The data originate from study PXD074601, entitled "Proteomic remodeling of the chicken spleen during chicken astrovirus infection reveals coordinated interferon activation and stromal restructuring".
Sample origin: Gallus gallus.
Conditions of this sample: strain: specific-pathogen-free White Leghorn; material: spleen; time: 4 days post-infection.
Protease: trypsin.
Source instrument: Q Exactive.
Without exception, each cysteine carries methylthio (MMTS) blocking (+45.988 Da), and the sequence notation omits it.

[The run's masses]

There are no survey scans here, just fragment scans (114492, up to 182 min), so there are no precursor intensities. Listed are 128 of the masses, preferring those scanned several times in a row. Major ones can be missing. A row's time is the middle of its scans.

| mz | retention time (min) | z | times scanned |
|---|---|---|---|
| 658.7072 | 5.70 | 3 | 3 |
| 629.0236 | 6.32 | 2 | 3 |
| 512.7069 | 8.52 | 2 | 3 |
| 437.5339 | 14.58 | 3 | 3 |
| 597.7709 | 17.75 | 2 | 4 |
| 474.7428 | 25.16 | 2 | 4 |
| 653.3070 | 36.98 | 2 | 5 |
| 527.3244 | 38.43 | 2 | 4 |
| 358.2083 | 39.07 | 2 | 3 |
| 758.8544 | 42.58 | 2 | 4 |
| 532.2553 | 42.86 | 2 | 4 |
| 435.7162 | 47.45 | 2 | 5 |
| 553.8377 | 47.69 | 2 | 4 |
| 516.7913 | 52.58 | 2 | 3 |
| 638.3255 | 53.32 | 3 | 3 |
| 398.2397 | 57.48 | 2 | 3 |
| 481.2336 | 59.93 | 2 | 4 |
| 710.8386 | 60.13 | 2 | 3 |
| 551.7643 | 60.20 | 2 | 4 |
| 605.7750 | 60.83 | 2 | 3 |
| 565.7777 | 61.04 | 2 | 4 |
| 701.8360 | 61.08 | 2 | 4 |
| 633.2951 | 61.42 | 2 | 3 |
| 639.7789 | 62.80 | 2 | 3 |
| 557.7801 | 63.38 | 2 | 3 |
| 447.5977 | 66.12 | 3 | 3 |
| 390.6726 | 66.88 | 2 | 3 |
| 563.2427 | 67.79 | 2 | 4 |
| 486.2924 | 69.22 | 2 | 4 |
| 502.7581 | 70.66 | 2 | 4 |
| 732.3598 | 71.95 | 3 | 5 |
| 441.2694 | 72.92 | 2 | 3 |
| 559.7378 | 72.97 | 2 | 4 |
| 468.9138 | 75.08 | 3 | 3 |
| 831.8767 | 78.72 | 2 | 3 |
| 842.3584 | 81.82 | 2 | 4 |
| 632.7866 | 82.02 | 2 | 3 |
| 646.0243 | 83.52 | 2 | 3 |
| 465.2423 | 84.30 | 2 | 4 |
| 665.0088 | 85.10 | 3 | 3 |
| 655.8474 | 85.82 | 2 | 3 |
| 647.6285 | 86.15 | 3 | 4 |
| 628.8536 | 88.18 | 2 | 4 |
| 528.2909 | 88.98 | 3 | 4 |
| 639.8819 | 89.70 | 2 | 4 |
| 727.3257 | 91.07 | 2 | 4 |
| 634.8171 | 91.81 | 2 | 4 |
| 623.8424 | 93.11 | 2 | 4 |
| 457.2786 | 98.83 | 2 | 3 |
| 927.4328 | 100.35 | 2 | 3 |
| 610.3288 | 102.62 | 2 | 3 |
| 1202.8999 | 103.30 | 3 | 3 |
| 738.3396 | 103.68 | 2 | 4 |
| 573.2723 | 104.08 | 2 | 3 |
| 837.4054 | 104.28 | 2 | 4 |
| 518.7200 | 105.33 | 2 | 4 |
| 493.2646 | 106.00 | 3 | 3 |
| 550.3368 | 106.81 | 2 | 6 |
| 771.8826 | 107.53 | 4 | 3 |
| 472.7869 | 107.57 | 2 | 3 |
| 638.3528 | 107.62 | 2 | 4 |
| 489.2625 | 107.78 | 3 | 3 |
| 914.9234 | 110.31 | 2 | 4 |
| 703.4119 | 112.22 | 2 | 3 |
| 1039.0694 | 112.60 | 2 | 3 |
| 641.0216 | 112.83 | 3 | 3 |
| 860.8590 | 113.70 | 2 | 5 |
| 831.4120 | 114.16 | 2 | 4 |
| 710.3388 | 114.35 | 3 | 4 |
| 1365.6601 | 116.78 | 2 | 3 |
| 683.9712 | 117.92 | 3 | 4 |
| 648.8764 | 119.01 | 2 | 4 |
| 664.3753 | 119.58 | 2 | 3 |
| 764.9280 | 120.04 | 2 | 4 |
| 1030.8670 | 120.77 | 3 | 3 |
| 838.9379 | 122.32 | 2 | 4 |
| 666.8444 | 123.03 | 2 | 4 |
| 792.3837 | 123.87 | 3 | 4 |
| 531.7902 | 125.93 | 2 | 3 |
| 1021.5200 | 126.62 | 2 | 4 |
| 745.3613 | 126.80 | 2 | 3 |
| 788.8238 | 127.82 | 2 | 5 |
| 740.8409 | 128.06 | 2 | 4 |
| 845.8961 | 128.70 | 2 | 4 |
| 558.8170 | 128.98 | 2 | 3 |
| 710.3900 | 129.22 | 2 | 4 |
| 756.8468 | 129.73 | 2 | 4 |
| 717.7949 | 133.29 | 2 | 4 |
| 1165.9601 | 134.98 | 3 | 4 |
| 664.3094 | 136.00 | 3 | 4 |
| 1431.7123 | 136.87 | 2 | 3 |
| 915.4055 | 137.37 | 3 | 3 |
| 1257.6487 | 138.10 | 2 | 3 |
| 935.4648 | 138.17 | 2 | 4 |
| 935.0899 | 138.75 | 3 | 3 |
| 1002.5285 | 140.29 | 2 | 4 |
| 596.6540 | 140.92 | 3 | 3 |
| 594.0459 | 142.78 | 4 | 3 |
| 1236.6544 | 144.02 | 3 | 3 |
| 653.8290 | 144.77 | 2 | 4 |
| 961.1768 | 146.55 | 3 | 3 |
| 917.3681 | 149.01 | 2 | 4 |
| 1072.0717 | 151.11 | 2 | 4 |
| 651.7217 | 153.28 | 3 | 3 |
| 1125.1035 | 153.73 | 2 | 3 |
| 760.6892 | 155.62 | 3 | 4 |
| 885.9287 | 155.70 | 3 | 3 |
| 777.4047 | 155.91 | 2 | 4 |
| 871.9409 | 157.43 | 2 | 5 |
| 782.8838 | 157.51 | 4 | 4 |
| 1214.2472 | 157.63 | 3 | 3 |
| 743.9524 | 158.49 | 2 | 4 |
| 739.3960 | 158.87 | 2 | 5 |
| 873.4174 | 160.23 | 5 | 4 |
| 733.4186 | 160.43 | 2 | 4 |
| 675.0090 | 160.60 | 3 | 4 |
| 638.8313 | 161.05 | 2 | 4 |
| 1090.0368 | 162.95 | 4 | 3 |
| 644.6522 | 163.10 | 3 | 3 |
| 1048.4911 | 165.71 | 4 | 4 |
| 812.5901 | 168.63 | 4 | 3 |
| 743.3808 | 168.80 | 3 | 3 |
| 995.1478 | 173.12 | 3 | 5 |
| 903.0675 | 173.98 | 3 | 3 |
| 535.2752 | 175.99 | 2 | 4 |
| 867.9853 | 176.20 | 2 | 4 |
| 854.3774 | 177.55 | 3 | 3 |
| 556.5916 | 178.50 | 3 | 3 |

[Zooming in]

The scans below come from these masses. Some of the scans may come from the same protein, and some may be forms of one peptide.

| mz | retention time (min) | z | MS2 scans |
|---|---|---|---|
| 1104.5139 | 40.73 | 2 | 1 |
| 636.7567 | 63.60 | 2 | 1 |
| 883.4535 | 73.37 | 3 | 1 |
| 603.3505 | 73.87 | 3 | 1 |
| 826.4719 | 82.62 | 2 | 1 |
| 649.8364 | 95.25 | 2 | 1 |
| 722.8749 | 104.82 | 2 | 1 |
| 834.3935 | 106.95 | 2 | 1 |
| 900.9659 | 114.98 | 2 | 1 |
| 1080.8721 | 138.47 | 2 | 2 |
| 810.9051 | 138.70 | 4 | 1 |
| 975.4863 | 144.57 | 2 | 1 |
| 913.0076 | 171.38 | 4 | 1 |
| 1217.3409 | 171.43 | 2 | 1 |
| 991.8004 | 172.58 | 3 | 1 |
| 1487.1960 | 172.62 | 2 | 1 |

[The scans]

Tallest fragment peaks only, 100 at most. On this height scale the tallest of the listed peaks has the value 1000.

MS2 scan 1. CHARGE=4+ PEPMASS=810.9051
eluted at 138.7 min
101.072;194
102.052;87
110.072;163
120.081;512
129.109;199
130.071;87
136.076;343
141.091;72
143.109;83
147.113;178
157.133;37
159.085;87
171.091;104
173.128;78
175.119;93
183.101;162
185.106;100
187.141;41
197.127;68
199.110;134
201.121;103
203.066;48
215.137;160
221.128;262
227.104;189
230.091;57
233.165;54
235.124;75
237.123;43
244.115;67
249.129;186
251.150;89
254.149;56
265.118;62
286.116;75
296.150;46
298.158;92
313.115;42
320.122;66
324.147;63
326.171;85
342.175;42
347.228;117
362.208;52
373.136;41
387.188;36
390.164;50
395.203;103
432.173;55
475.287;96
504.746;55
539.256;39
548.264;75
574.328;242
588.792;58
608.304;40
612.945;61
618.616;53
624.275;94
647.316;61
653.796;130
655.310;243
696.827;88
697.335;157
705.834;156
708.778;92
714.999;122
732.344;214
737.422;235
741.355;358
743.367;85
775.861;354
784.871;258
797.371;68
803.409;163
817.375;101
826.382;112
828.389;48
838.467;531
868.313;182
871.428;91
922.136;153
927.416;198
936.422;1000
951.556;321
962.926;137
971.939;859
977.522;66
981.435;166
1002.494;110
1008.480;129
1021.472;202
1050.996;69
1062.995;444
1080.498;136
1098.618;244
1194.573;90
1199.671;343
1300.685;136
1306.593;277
Peptide candidates:
1. SRQELEQHSVDTASTSDAVTFITYVQSLK | 99%
Annotated peaks: 101.072 imm. Q; 110.072 imm. H; 120.081 imm. F; 136.076 imm. Y; 147.113 y1; 197.127 internal IT-H2O; 203.066 internal SD; 215.137 internal IT; 237.123 internal TY-CO; 265.118 internal TY; 347.228 y3; 362.208 internal TFI; 387.188 internal VDTA; 475.287 y4; 504.746 b8^2; 539.256 b9-H2O^2; 548.264 b9^2; 588.792 b10-H2O^2; 655.310 b11^2; 696.827 b12-H2O^2; 705.834 b12^2; 714.999 b20^3; 732.344 b13-H2O^2; 737.422 y6; 741.355 b13^2; 743.367 b6; 775.861 b14-H2O^2; 784.871 b14^2; 826.382 b15-H2O^2; 838.467 y7; 871.428 b7; 927.416 b17-H2O^2; 936.422 b17^2; 951.556 y8; 962.926 b18-H2O^2; 971.939 b18^2; 1008.480 b8; 1021.472 b19^2; 1062.995 b20-H2O^2; 1098.618 y9; 1194.573 b10; 1199.671 y10

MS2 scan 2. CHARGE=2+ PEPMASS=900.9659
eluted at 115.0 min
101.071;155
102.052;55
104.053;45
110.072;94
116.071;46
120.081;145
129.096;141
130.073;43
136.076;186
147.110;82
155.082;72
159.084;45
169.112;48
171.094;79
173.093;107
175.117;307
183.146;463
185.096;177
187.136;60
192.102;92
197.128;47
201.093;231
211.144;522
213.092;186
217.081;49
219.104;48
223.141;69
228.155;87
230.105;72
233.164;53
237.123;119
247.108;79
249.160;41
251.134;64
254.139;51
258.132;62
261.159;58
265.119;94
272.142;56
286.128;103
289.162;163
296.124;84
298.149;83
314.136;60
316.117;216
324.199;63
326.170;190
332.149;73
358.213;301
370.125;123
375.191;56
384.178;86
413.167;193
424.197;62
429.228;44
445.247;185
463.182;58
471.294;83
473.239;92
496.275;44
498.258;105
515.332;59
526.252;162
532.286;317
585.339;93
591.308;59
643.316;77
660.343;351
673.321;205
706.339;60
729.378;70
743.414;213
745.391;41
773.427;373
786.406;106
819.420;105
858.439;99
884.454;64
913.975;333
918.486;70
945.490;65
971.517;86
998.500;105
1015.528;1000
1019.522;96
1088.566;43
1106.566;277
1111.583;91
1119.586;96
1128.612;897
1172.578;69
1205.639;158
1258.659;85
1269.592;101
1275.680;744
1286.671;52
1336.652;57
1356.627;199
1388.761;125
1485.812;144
Peptide candidates:
1. AEDPLFLNQLQSGVNR | 99%
Annotated peaks: 101.071 imm. Q; 120.081 imm. F; 173.093 a2; 175.117 y1; 211.144 internal PL; 233.164 internal LF-CO; 261.159 internal LF; 289.162 y2; 316.117 b3; 326.170 internal DPL; 358.213 internal PLF; 413.167 b4; 445.247 y4; 471.294 internal PLFL; 473.239 internal DPLF; 498.258 a5; 526.252 b5; 532.286 y5; 585.339 internal PLFLN; 643.316 y6-NH3; 660.343 y6; 673.321 b6; 743.414 y13^2; 773.427 y7; 786.406 b7; 884.454 y8-NH3; 998.500 y9-NH3; 1015.528 y9; 1111.583 y10-NH3; 1128.612 y10; 1258.659 y11-NH3; 1275.680 y11; 1388.761 y12; 1485.812 y13

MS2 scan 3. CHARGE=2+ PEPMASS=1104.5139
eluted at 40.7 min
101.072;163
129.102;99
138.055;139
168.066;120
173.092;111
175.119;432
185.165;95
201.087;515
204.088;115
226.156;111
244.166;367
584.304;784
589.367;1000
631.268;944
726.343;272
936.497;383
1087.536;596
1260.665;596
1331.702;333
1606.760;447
Peptide candidates:
1. AEVDMDTDAPQVSHKPGGEPK | 90%
Annotated peaks: 101.072 imm. Q; 129.102 y1-H2O; 173.092 a2; 201.087 b2; 226.156 y2-H2O; 244.166 y2; 584.304 y6; 936.497 y9; 1260.665 y12; 1331.702 y13

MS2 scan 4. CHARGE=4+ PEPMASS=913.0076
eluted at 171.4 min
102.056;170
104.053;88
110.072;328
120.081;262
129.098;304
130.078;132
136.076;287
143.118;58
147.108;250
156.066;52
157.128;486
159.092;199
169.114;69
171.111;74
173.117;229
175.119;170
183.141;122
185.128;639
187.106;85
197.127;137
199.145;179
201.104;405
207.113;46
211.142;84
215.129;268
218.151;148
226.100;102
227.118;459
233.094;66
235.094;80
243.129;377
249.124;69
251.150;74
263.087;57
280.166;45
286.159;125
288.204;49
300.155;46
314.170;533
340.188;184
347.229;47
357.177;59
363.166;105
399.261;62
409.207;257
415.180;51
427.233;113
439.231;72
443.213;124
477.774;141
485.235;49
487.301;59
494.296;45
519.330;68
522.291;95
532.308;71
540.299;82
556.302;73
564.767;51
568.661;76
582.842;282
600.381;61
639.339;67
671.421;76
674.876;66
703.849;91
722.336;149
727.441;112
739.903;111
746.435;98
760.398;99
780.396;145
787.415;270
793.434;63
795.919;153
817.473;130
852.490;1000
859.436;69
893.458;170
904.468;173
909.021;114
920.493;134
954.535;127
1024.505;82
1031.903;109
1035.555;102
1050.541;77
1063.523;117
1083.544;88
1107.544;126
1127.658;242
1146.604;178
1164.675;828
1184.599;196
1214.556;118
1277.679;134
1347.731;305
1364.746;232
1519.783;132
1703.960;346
Peptide candidates:
1. IAELEMGLLHLQQNIEIPEISLPIHATITNVAK | 90%
Annotated peaks: 102.056 imm. E; 104.053 imm. M; 110.072 imm. H; 185.128 b2; 218.151 y2; 314.170 b3; 340.188 internal EIP; 357.177 internal NIE; 443.213 internal AELE; 477.774 y9^2; 485.235 internal QNIE; 532.308 y5; 540.299 internal PEISL; 556.302 b5; 568.661 y16^3; 582.842 y11^2; 674.876 b12^2; 746.435 y7; 787.415 b14-NH3^2; 795.919 b14^2; 817.473 y8; 852.490 y16^2; 909.021 y17^2; 954.535 y9; 1031.903 y28^3; 1164.675 y11; 1703.960 y16

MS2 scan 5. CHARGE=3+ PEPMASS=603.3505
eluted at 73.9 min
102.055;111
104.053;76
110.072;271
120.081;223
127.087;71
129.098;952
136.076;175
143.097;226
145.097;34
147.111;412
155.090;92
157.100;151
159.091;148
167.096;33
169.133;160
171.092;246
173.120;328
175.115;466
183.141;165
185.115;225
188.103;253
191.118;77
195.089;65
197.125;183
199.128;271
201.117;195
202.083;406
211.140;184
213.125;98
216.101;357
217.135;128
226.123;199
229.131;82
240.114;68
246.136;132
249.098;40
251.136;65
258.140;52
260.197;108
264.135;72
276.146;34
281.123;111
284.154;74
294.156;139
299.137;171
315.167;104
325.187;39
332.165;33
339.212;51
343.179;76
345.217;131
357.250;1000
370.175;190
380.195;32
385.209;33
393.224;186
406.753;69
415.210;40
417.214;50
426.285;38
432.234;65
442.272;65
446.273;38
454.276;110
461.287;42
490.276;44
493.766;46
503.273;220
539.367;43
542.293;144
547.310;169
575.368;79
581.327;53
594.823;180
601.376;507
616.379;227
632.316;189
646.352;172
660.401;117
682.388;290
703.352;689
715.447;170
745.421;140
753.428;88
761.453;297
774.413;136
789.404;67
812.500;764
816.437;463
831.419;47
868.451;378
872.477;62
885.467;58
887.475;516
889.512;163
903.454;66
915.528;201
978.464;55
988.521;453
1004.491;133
Peptide candidates:
1. RTPVIDADKPVSLQLR | 90%
Annotated peaks: 406.753 y7^2; 426.285 a4; 454.276 b4; 547.310 b10^2; 616.379 y5; 682.388 b6; 715.447 y6; 753.428 b7; 812.500 y7; 868.451 b8

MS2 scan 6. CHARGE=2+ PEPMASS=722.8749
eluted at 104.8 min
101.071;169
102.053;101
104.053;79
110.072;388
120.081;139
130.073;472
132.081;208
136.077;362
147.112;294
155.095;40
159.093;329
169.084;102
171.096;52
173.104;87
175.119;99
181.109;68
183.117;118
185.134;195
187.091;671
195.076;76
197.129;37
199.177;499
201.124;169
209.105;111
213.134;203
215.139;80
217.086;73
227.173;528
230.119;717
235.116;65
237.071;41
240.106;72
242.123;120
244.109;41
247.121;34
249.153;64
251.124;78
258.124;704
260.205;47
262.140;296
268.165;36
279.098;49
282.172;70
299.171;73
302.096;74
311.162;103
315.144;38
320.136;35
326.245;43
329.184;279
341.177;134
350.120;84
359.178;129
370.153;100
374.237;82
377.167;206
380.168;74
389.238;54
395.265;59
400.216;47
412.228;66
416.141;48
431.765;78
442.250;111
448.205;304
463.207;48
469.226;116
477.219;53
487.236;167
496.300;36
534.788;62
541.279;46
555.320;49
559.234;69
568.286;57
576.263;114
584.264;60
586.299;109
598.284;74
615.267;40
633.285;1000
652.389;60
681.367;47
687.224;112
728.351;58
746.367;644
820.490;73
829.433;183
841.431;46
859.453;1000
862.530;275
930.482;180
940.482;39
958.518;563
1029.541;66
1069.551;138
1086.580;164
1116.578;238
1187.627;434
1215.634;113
Peptide candidates:
1. AWTQVLLGQADDK | 99%
Annotated peaks: 101.071 imm. Q; 147.112 y1; 159.093 imm. W; 258.124 b2; 262.140 y2; 299.171 internal LGQ; 302.096 internal ADD; 326.245 internal VLL; 329.184 internal TQV; 377.167 y3; 448.205 y4; 487.236 b4; 534.788 y10-H2O^2; 559.234 y5-NH3; 568.286 b5-H2O; 576.263 y5; 586.299 b5; 633.285 y6; 681.367 b6-H2O; 728.351 y7-H2O; 746.367 y7; 859.453 y8; 958.518 y9; 1069.551 y10-NH3; 1086.580 y10; 1187.627 y11

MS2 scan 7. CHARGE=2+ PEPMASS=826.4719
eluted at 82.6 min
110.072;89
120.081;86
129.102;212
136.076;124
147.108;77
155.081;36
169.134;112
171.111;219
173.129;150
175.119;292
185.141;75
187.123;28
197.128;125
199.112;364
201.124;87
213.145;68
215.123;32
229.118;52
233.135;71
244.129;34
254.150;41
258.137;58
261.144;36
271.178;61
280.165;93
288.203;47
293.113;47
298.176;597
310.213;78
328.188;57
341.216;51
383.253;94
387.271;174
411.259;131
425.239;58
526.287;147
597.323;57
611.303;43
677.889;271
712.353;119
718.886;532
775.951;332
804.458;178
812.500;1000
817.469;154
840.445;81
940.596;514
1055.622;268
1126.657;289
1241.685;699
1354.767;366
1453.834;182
Compared with scan 5, the neutral mass is about 156.10 Da lighter. Shared peaks include that scan's y7. Shifted by that mass: scan 5's b4 to 298.176 (b3 here), b6 to 526.287 (b5 here), b7 to 597.323 (b6 here), b8 to 712.353 (b7 here).
Peptide candidates:
1. TPVIDADKPVSLQLR | 99%
Annotated peaks: 169.134 internal PV-CO; 171.111 a2; 173.129 internal SL-CO; 175.119 y1; 197.128 internal PV; 201.124 internal SL; 229.118 internal ID; 244.129 internal DK; 271.178 y2-NH3; 280.165 b3-H2O; 288.203 y2; 298.176 b3; 310.213 internal PVI; 328.188 internal VID; 411.259 b4; 425.239 internal PVID; 526.287 b5; 597.323 b6; 611.303 internal PVIDAD; 677.889 y12^2; 712.353 b7; 775.951 y14^2; 812.500 y7; 817.469 parent-H2O^2; 840.445 b8; 940.596 y8; 1055.622 y9; 1126.657 y10; 1241.685 y11; 1354.767 y12; 1453.834 y13

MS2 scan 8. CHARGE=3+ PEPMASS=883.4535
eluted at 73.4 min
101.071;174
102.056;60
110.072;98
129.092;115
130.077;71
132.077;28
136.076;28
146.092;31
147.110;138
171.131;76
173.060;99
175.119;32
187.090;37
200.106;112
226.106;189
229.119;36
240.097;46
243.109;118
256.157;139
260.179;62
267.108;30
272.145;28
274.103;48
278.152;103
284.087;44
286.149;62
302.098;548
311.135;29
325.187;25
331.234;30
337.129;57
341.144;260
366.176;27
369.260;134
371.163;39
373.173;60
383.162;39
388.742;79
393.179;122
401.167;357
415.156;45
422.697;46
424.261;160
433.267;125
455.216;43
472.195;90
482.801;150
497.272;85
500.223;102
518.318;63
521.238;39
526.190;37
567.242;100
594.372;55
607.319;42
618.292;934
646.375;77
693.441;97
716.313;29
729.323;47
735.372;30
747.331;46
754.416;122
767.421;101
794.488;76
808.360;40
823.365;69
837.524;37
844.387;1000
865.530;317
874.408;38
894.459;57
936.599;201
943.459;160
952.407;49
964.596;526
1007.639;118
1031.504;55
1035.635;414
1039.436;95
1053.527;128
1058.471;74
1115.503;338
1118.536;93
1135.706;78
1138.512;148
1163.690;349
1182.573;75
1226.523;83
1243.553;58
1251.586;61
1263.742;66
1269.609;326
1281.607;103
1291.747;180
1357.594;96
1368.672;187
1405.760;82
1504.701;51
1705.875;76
Peptide candidates:
1. VLRPQVTAVAQQNQGDVPEPQDMK | 99%
Annotated peaks: 101.071 imm. Q; 102.056 imm. E; 147.110 y1; 243.109 internal QN; 278.152 y2; 325.187 internal PQV; 341.144 internal PQD; 369.260 b3; 388.742 b7-H2O^2; 393.179 y3; 415.156 internal NQGD; 422.697 y7^2; 424.261 b8-H2O^2; 433.267 b8^2; 482.801 b9^2; 497.272 internal PQVTA; 518.318 b10^2; 521.238 y4; 567.242 internal PEPQD; 594.372 b5; 618.292 y5; 646.375 b12^2; 693.441 b6; 729.323 y6-H2O; 747.331 y6; 767.421 b14^2; 794.488 b7; 837.524 a8; 844.387 y7; 865.530 b8; 894.459 b17-NH3^2; 936.599 a9; 943.459 y8; 964.596 b9; 1007.639 a10; 1035.635 b10; 1058.471 y9; 1115.503 y10; 1163.690 b11; 1226.523 y11-NH3; 1243.553 y11; 1291.747 b12; 1357.594 y12; 1705.875 b16

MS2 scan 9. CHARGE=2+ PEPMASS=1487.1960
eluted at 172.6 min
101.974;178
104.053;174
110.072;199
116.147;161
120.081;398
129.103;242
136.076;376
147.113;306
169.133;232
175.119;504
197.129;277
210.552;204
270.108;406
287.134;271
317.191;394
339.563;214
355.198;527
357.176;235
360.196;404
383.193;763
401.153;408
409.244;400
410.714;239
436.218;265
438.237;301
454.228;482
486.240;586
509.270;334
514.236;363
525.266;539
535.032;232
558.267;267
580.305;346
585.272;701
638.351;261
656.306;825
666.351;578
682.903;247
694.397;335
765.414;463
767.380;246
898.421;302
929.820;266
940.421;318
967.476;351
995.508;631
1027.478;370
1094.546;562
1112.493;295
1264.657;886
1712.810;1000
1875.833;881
Peptide candidates:
1. MPDGLAALEEAYCAVEGIVTEVEQYVK | 99%
Annotated peaks: 104.053 imm. M; 129.103 y1-H2O; 136.076 imm. Y; 147.113 y1; 270.108 internal PDG; 357.176 internal VEQ; 383.193 internal PDGL; 401.153 b4; 409.244 y3; 454.228 internal PDGLA; 486.240 a5; 514.236 b5; 525.266 internal PDGLAA; 585.272 b6; 656.306 b7; 666.351 y5; 765.414 y6; 898.421 b9; 995.508 y8; 1027.478 b10; 1264.657 y11; 1712.810 y15

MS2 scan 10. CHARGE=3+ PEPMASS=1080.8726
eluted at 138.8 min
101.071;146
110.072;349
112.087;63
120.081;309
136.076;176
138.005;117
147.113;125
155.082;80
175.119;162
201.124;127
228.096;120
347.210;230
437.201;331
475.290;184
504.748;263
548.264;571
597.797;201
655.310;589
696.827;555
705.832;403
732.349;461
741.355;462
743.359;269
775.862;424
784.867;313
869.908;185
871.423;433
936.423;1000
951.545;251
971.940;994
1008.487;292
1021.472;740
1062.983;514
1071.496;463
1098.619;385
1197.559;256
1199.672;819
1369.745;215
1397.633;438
The same neutral mass as scan 1, in a different charge state and at about the same time. Recurring here: that scan's b17^2, b18^2, b19^2, y1, y4, y8, y9 and y10.
Peptide candidates:
1. SRQELEQHSVDTASTSDAVTFITYVQSLK | 99%
Annotated peaks: 101.071 imm. Q; 110.072 imm. H; 112.087 imm. R-NH3; 120.081 imm. F; 136.076 imm. Y; 147.113 y1; 201.124 internal VT; 475.290 y4; 504.748 b8^2; 548.264 b9^2; 597.797 b10^2; 655.310 b11^2; 696.827 b12-H2O^2; 705.832 b12^2; 732.349 b13-H2O^2; 741.355 b13^2; 743.359 b6; 775.862 b14-H2O^2; 784.867 b14^2; 869.908 b16-H2O^2; 871.423 b7; 936.423 b17^2; 951.545 y8; 971.940 b18^2; 1008.487 b8; 1021.472 b19^2; 1062.983 b20-H2O^2; 1098.619 y9; 1199.672 y10

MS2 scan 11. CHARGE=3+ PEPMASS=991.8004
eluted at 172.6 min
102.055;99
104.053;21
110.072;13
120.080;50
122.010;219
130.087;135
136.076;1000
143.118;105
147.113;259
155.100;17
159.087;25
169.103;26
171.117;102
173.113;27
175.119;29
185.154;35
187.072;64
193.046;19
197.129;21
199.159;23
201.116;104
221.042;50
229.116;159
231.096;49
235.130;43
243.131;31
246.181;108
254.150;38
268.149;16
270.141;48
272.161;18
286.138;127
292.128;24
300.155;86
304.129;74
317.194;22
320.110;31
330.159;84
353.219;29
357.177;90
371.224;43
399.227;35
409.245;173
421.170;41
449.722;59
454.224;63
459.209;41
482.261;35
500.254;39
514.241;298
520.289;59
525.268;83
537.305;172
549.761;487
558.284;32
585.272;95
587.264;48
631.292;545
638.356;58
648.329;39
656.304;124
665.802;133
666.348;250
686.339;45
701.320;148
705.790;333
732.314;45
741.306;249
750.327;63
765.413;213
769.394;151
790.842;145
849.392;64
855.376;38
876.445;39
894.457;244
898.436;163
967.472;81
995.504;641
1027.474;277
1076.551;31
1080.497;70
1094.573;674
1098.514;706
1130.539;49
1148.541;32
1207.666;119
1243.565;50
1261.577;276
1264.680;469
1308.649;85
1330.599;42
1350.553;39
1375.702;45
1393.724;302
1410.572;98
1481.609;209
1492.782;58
Same neutral mass as scan 9, at another charge and at about the same time. Shared peaks include that scan's b9, b10, y1, y3, y5, y6, y8 and y11.
Peptide candidates:
1. MPDGLAALEEAYCAVEGIVTEVEQYVK | 65%
2. PMDGLAALEEAYCAVEGIVTEVEQYVK | 30%
These differ by one swap of neighbours.
Annotated peaks for the first candidate: 102.055 imm. E; 104.053 imm. M; 130.087 y1-NH3; 136.076 imm. Y; 147.113 y1; 187.072 internal EG; 193.046 internal CA-CO; 221.042 internal CA; 229.116 internal VE; 231.096 internal TE; 246.181 y2; 286.138 internal DGL; 292.128 internal QY; 300.155 internal AVE; 320.110 internal CAV; 357.177 internal VEQ; 399.227 internal VEGI; 409.245 y3; 421.170 internal EQY; 459.209 internal TEVE; 525.268 internal PDGLAA; 537.305 y4; 585.272 b6; 648.329 y5-H2O; 656.304 b7; 666.348 y5; 765.413 y6; 769.394 b8; 876.445 y7-H2O; 894.457 y7; 898.436 b9; 995.504 y8; 1027.474 b10; 1076.551 y9-H2O; 1080.497 b11-H2O; 1094.573 y9; 1098.514 b11; 1207.666 y10; 1243.565 b12-H2O; 1261.577 b12; 1264.680 y11; 1375.702 y12-H2O; 1393.724 y12; 1410.572 b13; 1481.609 b14; 1492.782 y13

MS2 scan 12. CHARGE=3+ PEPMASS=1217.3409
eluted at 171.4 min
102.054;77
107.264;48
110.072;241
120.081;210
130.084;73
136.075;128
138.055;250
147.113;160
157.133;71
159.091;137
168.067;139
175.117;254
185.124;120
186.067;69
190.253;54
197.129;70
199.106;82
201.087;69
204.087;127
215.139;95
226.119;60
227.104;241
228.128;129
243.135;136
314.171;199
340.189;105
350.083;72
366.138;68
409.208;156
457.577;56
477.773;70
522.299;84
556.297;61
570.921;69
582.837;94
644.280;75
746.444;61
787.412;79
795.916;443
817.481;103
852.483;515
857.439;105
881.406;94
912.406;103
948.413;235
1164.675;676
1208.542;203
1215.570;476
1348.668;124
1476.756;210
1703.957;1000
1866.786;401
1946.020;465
Peptide candidates:
1. IAELEMGLLHLQQNIEIPEISLPIHATITNVAK as its M+1 isotope | 90%
Annotated peaks: 102.054 imm. E; 110.072 imm. H; 130.084 y1-NH3; 147.113 y1; 157.133 a2; 197.129 internal TI-H2O; 199.106 internal PE-CO; 201.087 internal AE; 215.139 internal TI; 227.104 internal PE; 243.135 internal EL; 314.171 b3; 340.189 internal EIP; 477.773 y9^2; 556.297 b5; 582.837 y11^2; 746.444 y7; 787.412 b14-NH3^2; 795.916 b14^2; 817.481 y8; 852.483 y16^2; 857.439 b8; 1164.675 y11; 1703.957 y16; 1946.020 b17

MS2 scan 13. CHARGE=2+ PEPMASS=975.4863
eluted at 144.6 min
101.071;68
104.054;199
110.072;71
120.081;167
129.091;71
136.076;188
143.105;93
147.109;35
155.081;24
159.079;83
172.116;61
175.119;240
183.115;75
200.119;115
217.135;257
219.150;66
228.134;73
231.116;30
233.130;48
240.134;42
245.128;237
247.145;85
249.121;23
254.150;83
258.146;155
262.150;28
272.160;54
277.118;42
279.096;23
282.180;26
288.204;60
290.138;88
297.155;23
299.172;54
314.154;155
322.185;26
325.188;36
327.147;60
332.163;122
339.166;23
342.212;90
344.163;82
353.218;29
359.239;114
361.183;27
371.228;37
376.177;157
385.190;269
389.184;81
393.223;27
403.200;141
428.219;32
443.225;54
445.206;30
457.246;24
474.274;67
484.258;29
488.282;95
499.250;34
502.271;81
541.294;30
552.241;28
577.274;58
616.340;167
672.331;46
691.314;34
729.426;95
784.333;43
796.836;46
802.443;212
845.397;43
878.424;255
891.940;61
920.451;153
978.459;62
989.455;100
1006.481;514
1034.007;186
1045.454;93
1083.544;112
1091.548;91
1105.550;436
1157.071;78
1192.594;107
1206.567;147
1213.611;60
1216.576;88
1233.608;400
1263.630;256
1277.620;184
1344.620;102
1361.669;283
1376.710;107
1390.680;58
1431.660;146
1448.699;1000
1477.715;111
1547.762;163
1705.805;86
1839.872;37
Peptide candidates:
1. MLSAVSQQVQCIQEALR | 99%
Annotated peaks: 101.071 imm. Q; 104.054 imm. M; 175.119 y1; 217.135 a2; 228.134 internal QV; 240.134 internal SAV-H2O; 245.128 b2; 254.150 internal LSA-H2O; 258.146 internal SAV; 272.160 internal LSA; 288.204 y2; 314.154 b3-H2O; 332.163 b3; 342.212 y3-NH3; 359.239 y3; 371.228 internal LSAV; 385.190 b4-H2O; 403.200 b4; 443.225 internal VSQQ; 474.274 a5; 484.258 b5-H2O; 488.282 y4; 502.271 b5; 616.340 y5; 672.331 y11-H2O^2; 729.426 y6; 878.424 y7; 989.455 y8-NH3; 1006.481 y8; 1105.550 y9; 1216.576 y10-NH3; 1233.608 y10; 1361.669 y11; 1431.660 y12-NH3; 1448.699 y12; 1547.762 y13

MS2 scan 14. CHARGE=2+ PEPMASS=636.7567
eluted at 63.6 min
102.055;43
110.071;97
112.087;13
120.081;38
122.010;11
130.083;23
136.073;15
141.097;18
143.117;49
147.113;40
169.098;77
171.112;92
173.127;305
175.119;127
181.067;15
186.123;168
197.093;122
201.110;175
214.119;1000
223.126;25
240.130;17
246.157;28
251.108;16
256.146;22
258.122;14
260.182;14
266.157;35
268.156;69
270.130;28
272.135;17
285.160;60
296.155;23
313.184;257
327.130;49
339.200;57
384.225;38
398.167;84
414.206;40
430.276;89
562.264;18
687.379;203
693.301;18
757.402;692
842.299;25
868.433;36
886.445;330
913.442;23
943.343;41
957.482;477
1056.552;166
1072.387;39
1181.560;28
Peptide candidates:
1. SLETCMYDHK | 90%
Annotated peaks: 102.055 imm. E; 110.071 imm. H; 136.073 imm. Y; 147.113 y1; 173.127 a2; 562.264 y4; 693.301 y5; 842.299 y6; 943.343 y7; 1072.387 y8

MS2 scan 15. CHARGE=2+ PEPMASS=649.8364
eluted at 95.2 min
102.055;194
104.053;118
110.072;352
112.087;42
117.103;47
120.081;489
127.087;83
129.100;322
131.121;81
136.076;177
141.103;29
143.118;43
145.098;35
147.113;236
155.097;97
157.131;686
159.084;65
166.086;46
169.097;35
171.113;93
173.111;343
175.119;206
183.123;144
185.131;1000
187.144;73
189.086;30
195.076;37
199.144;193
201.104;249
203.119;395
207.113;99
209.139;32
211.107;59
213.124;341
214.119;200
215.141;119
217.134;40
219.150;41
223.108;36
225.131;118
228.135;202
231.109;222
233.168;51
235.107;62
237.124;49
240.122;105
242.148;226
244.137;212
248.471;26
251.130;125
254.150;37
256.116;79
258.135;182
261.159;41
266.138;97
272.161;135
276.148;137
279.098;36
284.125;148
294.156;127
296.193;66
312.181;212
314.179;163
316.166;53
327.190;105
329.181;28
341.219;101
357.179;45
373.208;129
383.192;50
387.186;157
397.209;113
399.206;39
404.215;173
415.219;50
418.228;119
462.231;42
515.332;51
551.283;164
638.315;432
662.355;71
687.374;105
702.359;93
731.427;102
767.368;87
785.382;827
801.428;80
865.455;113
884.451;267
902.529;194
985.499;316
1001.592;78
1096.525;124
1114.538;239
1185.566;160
Peptide candidates:
1. LAETVFSFQEK | 99%
Annotated peaks: 102.055 imm. E; 120.081 imm. F; 147.113 y1; 157.131 a2; 185.131 b2; 387.186 y3-NH3; 397.209 b4-H2O; 404.215 y3; 415.219 b4; 551.283 y4; 638.315 y5; 767.368 y6-H2O; 785.382 y6; 884.451 y7; 985.499 y8; 1096.525 y9-H2O; 1114.538 y9

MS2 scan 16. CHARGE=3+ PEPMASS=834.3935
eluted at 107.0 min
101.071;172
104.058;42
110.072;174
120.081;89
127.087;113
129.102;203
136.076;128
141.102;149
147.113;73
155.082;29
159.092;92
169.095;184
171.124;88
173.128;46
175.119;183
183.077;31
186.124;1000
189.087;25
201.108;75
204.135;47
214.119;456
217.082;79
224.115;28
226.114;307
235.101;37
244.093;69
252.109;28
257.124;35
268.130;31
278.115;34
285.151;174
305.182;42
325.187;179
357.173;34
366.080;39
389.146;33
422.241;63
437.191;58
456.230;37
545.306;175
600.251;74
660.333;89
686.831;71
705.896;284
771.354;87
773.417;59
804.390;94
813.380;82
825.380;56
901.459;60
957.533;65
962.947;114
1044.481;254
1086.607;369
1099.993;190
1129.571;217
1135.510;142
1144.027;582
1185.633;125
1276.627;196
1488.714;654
Peptide candidates:
1. NVAQYNANHPDFPMQIDQLER as its M+1 isotope | 99%
Annotated peaks: 101.071 imm. Q; 110.072 imm. H; 120.081 imm. F; 136.076 imm. Y; 175.119 y1; 186.124 a2; 214.119 b2; 224.115 internal NH-CO; 244.093 internal DQ; 252.109 internal NH; 268.130 b3-NH3; 278.115 internal YN; 285.151 b3; 357.173 internal QID; 437.191 internal NANH; 545.306 y4; 660.333 y5; 773.417 y6; 804.390 y13-H2O^2; 813.380 y13^2; 901.459 y7; 962.947 y16^2; 1044.481 y17^2; 1099.993 y18-NH3^2; 1129.571 y9; 1135.510 y19-NH3^2; 1144.027 y19^2; 1276.627 y10; 1488.714 y12

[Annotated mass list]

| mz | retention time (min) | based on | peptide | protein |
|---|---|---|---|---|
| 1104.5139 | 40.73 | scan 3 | AEVDMDTDAPQVSHKPGGEPK | DYNC1H1 |
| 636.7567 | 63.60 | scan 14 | SLETCMYDHK | DYNC1H1 |
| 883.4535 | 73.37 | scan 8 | VLRPQVTAVAQQNQGDVPEPQDMK | DYNC1H1 |
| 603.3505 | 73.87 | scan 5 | RTPVIDADKPVSLQLR | DYNC1H1 |
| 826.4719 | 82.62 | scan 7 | TPVIDADKPVSLQLR | DYNC1H1 |
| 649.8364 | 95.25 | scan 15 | LAETVFSFQEK | DYNC1H1 |
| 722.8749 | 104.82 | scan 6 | AWTQVLLGQADDK | DYNC1H1 |
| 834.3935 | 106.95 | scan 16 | NVAQYNANHPDFPMQIDQLER as its M+1 isotope | DYNC1H1 |
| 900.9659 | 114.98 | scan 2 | AEDPLFLNQLQSGVNR | DYNC1H1 |
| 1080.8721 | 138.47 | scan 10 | SRQELEQHSVDTASTSDAVTFITYVQSLK | DYNC1H1 |
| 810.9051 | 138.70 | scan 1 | SRQELEQHSVDTASTSDAVTFITYVQSLK | DYNC1H1 |
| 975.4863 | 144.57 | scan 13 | MLSAVSQQVQCIQEALR | DYNC1H1 |
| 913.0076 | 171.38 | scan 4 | IAELEMGLLHLQQNIEIPEISLPIHATITNVAK | DYNC1H1 |
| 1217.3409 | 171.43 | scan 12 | IAELEMGLLHLQQNIEIPEISLPIHATITNVAK as its M+1 isotope | DYNC1H1 |
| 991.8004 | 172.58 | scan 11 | MPDGLAALEEAYCAVEGIVTEVEQYVK (uncertain) | DYNC1H1, if the peptide is right |
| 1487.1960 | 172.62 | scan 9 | MPDGLAALEEAYCAVEGIVTEVEQYVK | DYNC1H1 |

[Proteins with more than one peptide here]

- Scans 1, 2, 3, 4, 5, 6, 7, 8, 9, 10, 12, 13, 14, 15 and 16: 13 peptides of Dynein heavy chain, cytosolic (DYNC1H1, F1NKL4). These scans cover residues 127-142, 192-224, 242-257, 489-512, 842-852, 869-878, 927-960, 1032-1058, 1155-1183, 1973-1989 and 2474-2494 of its 4652 residues. Scan 11 may belong here too.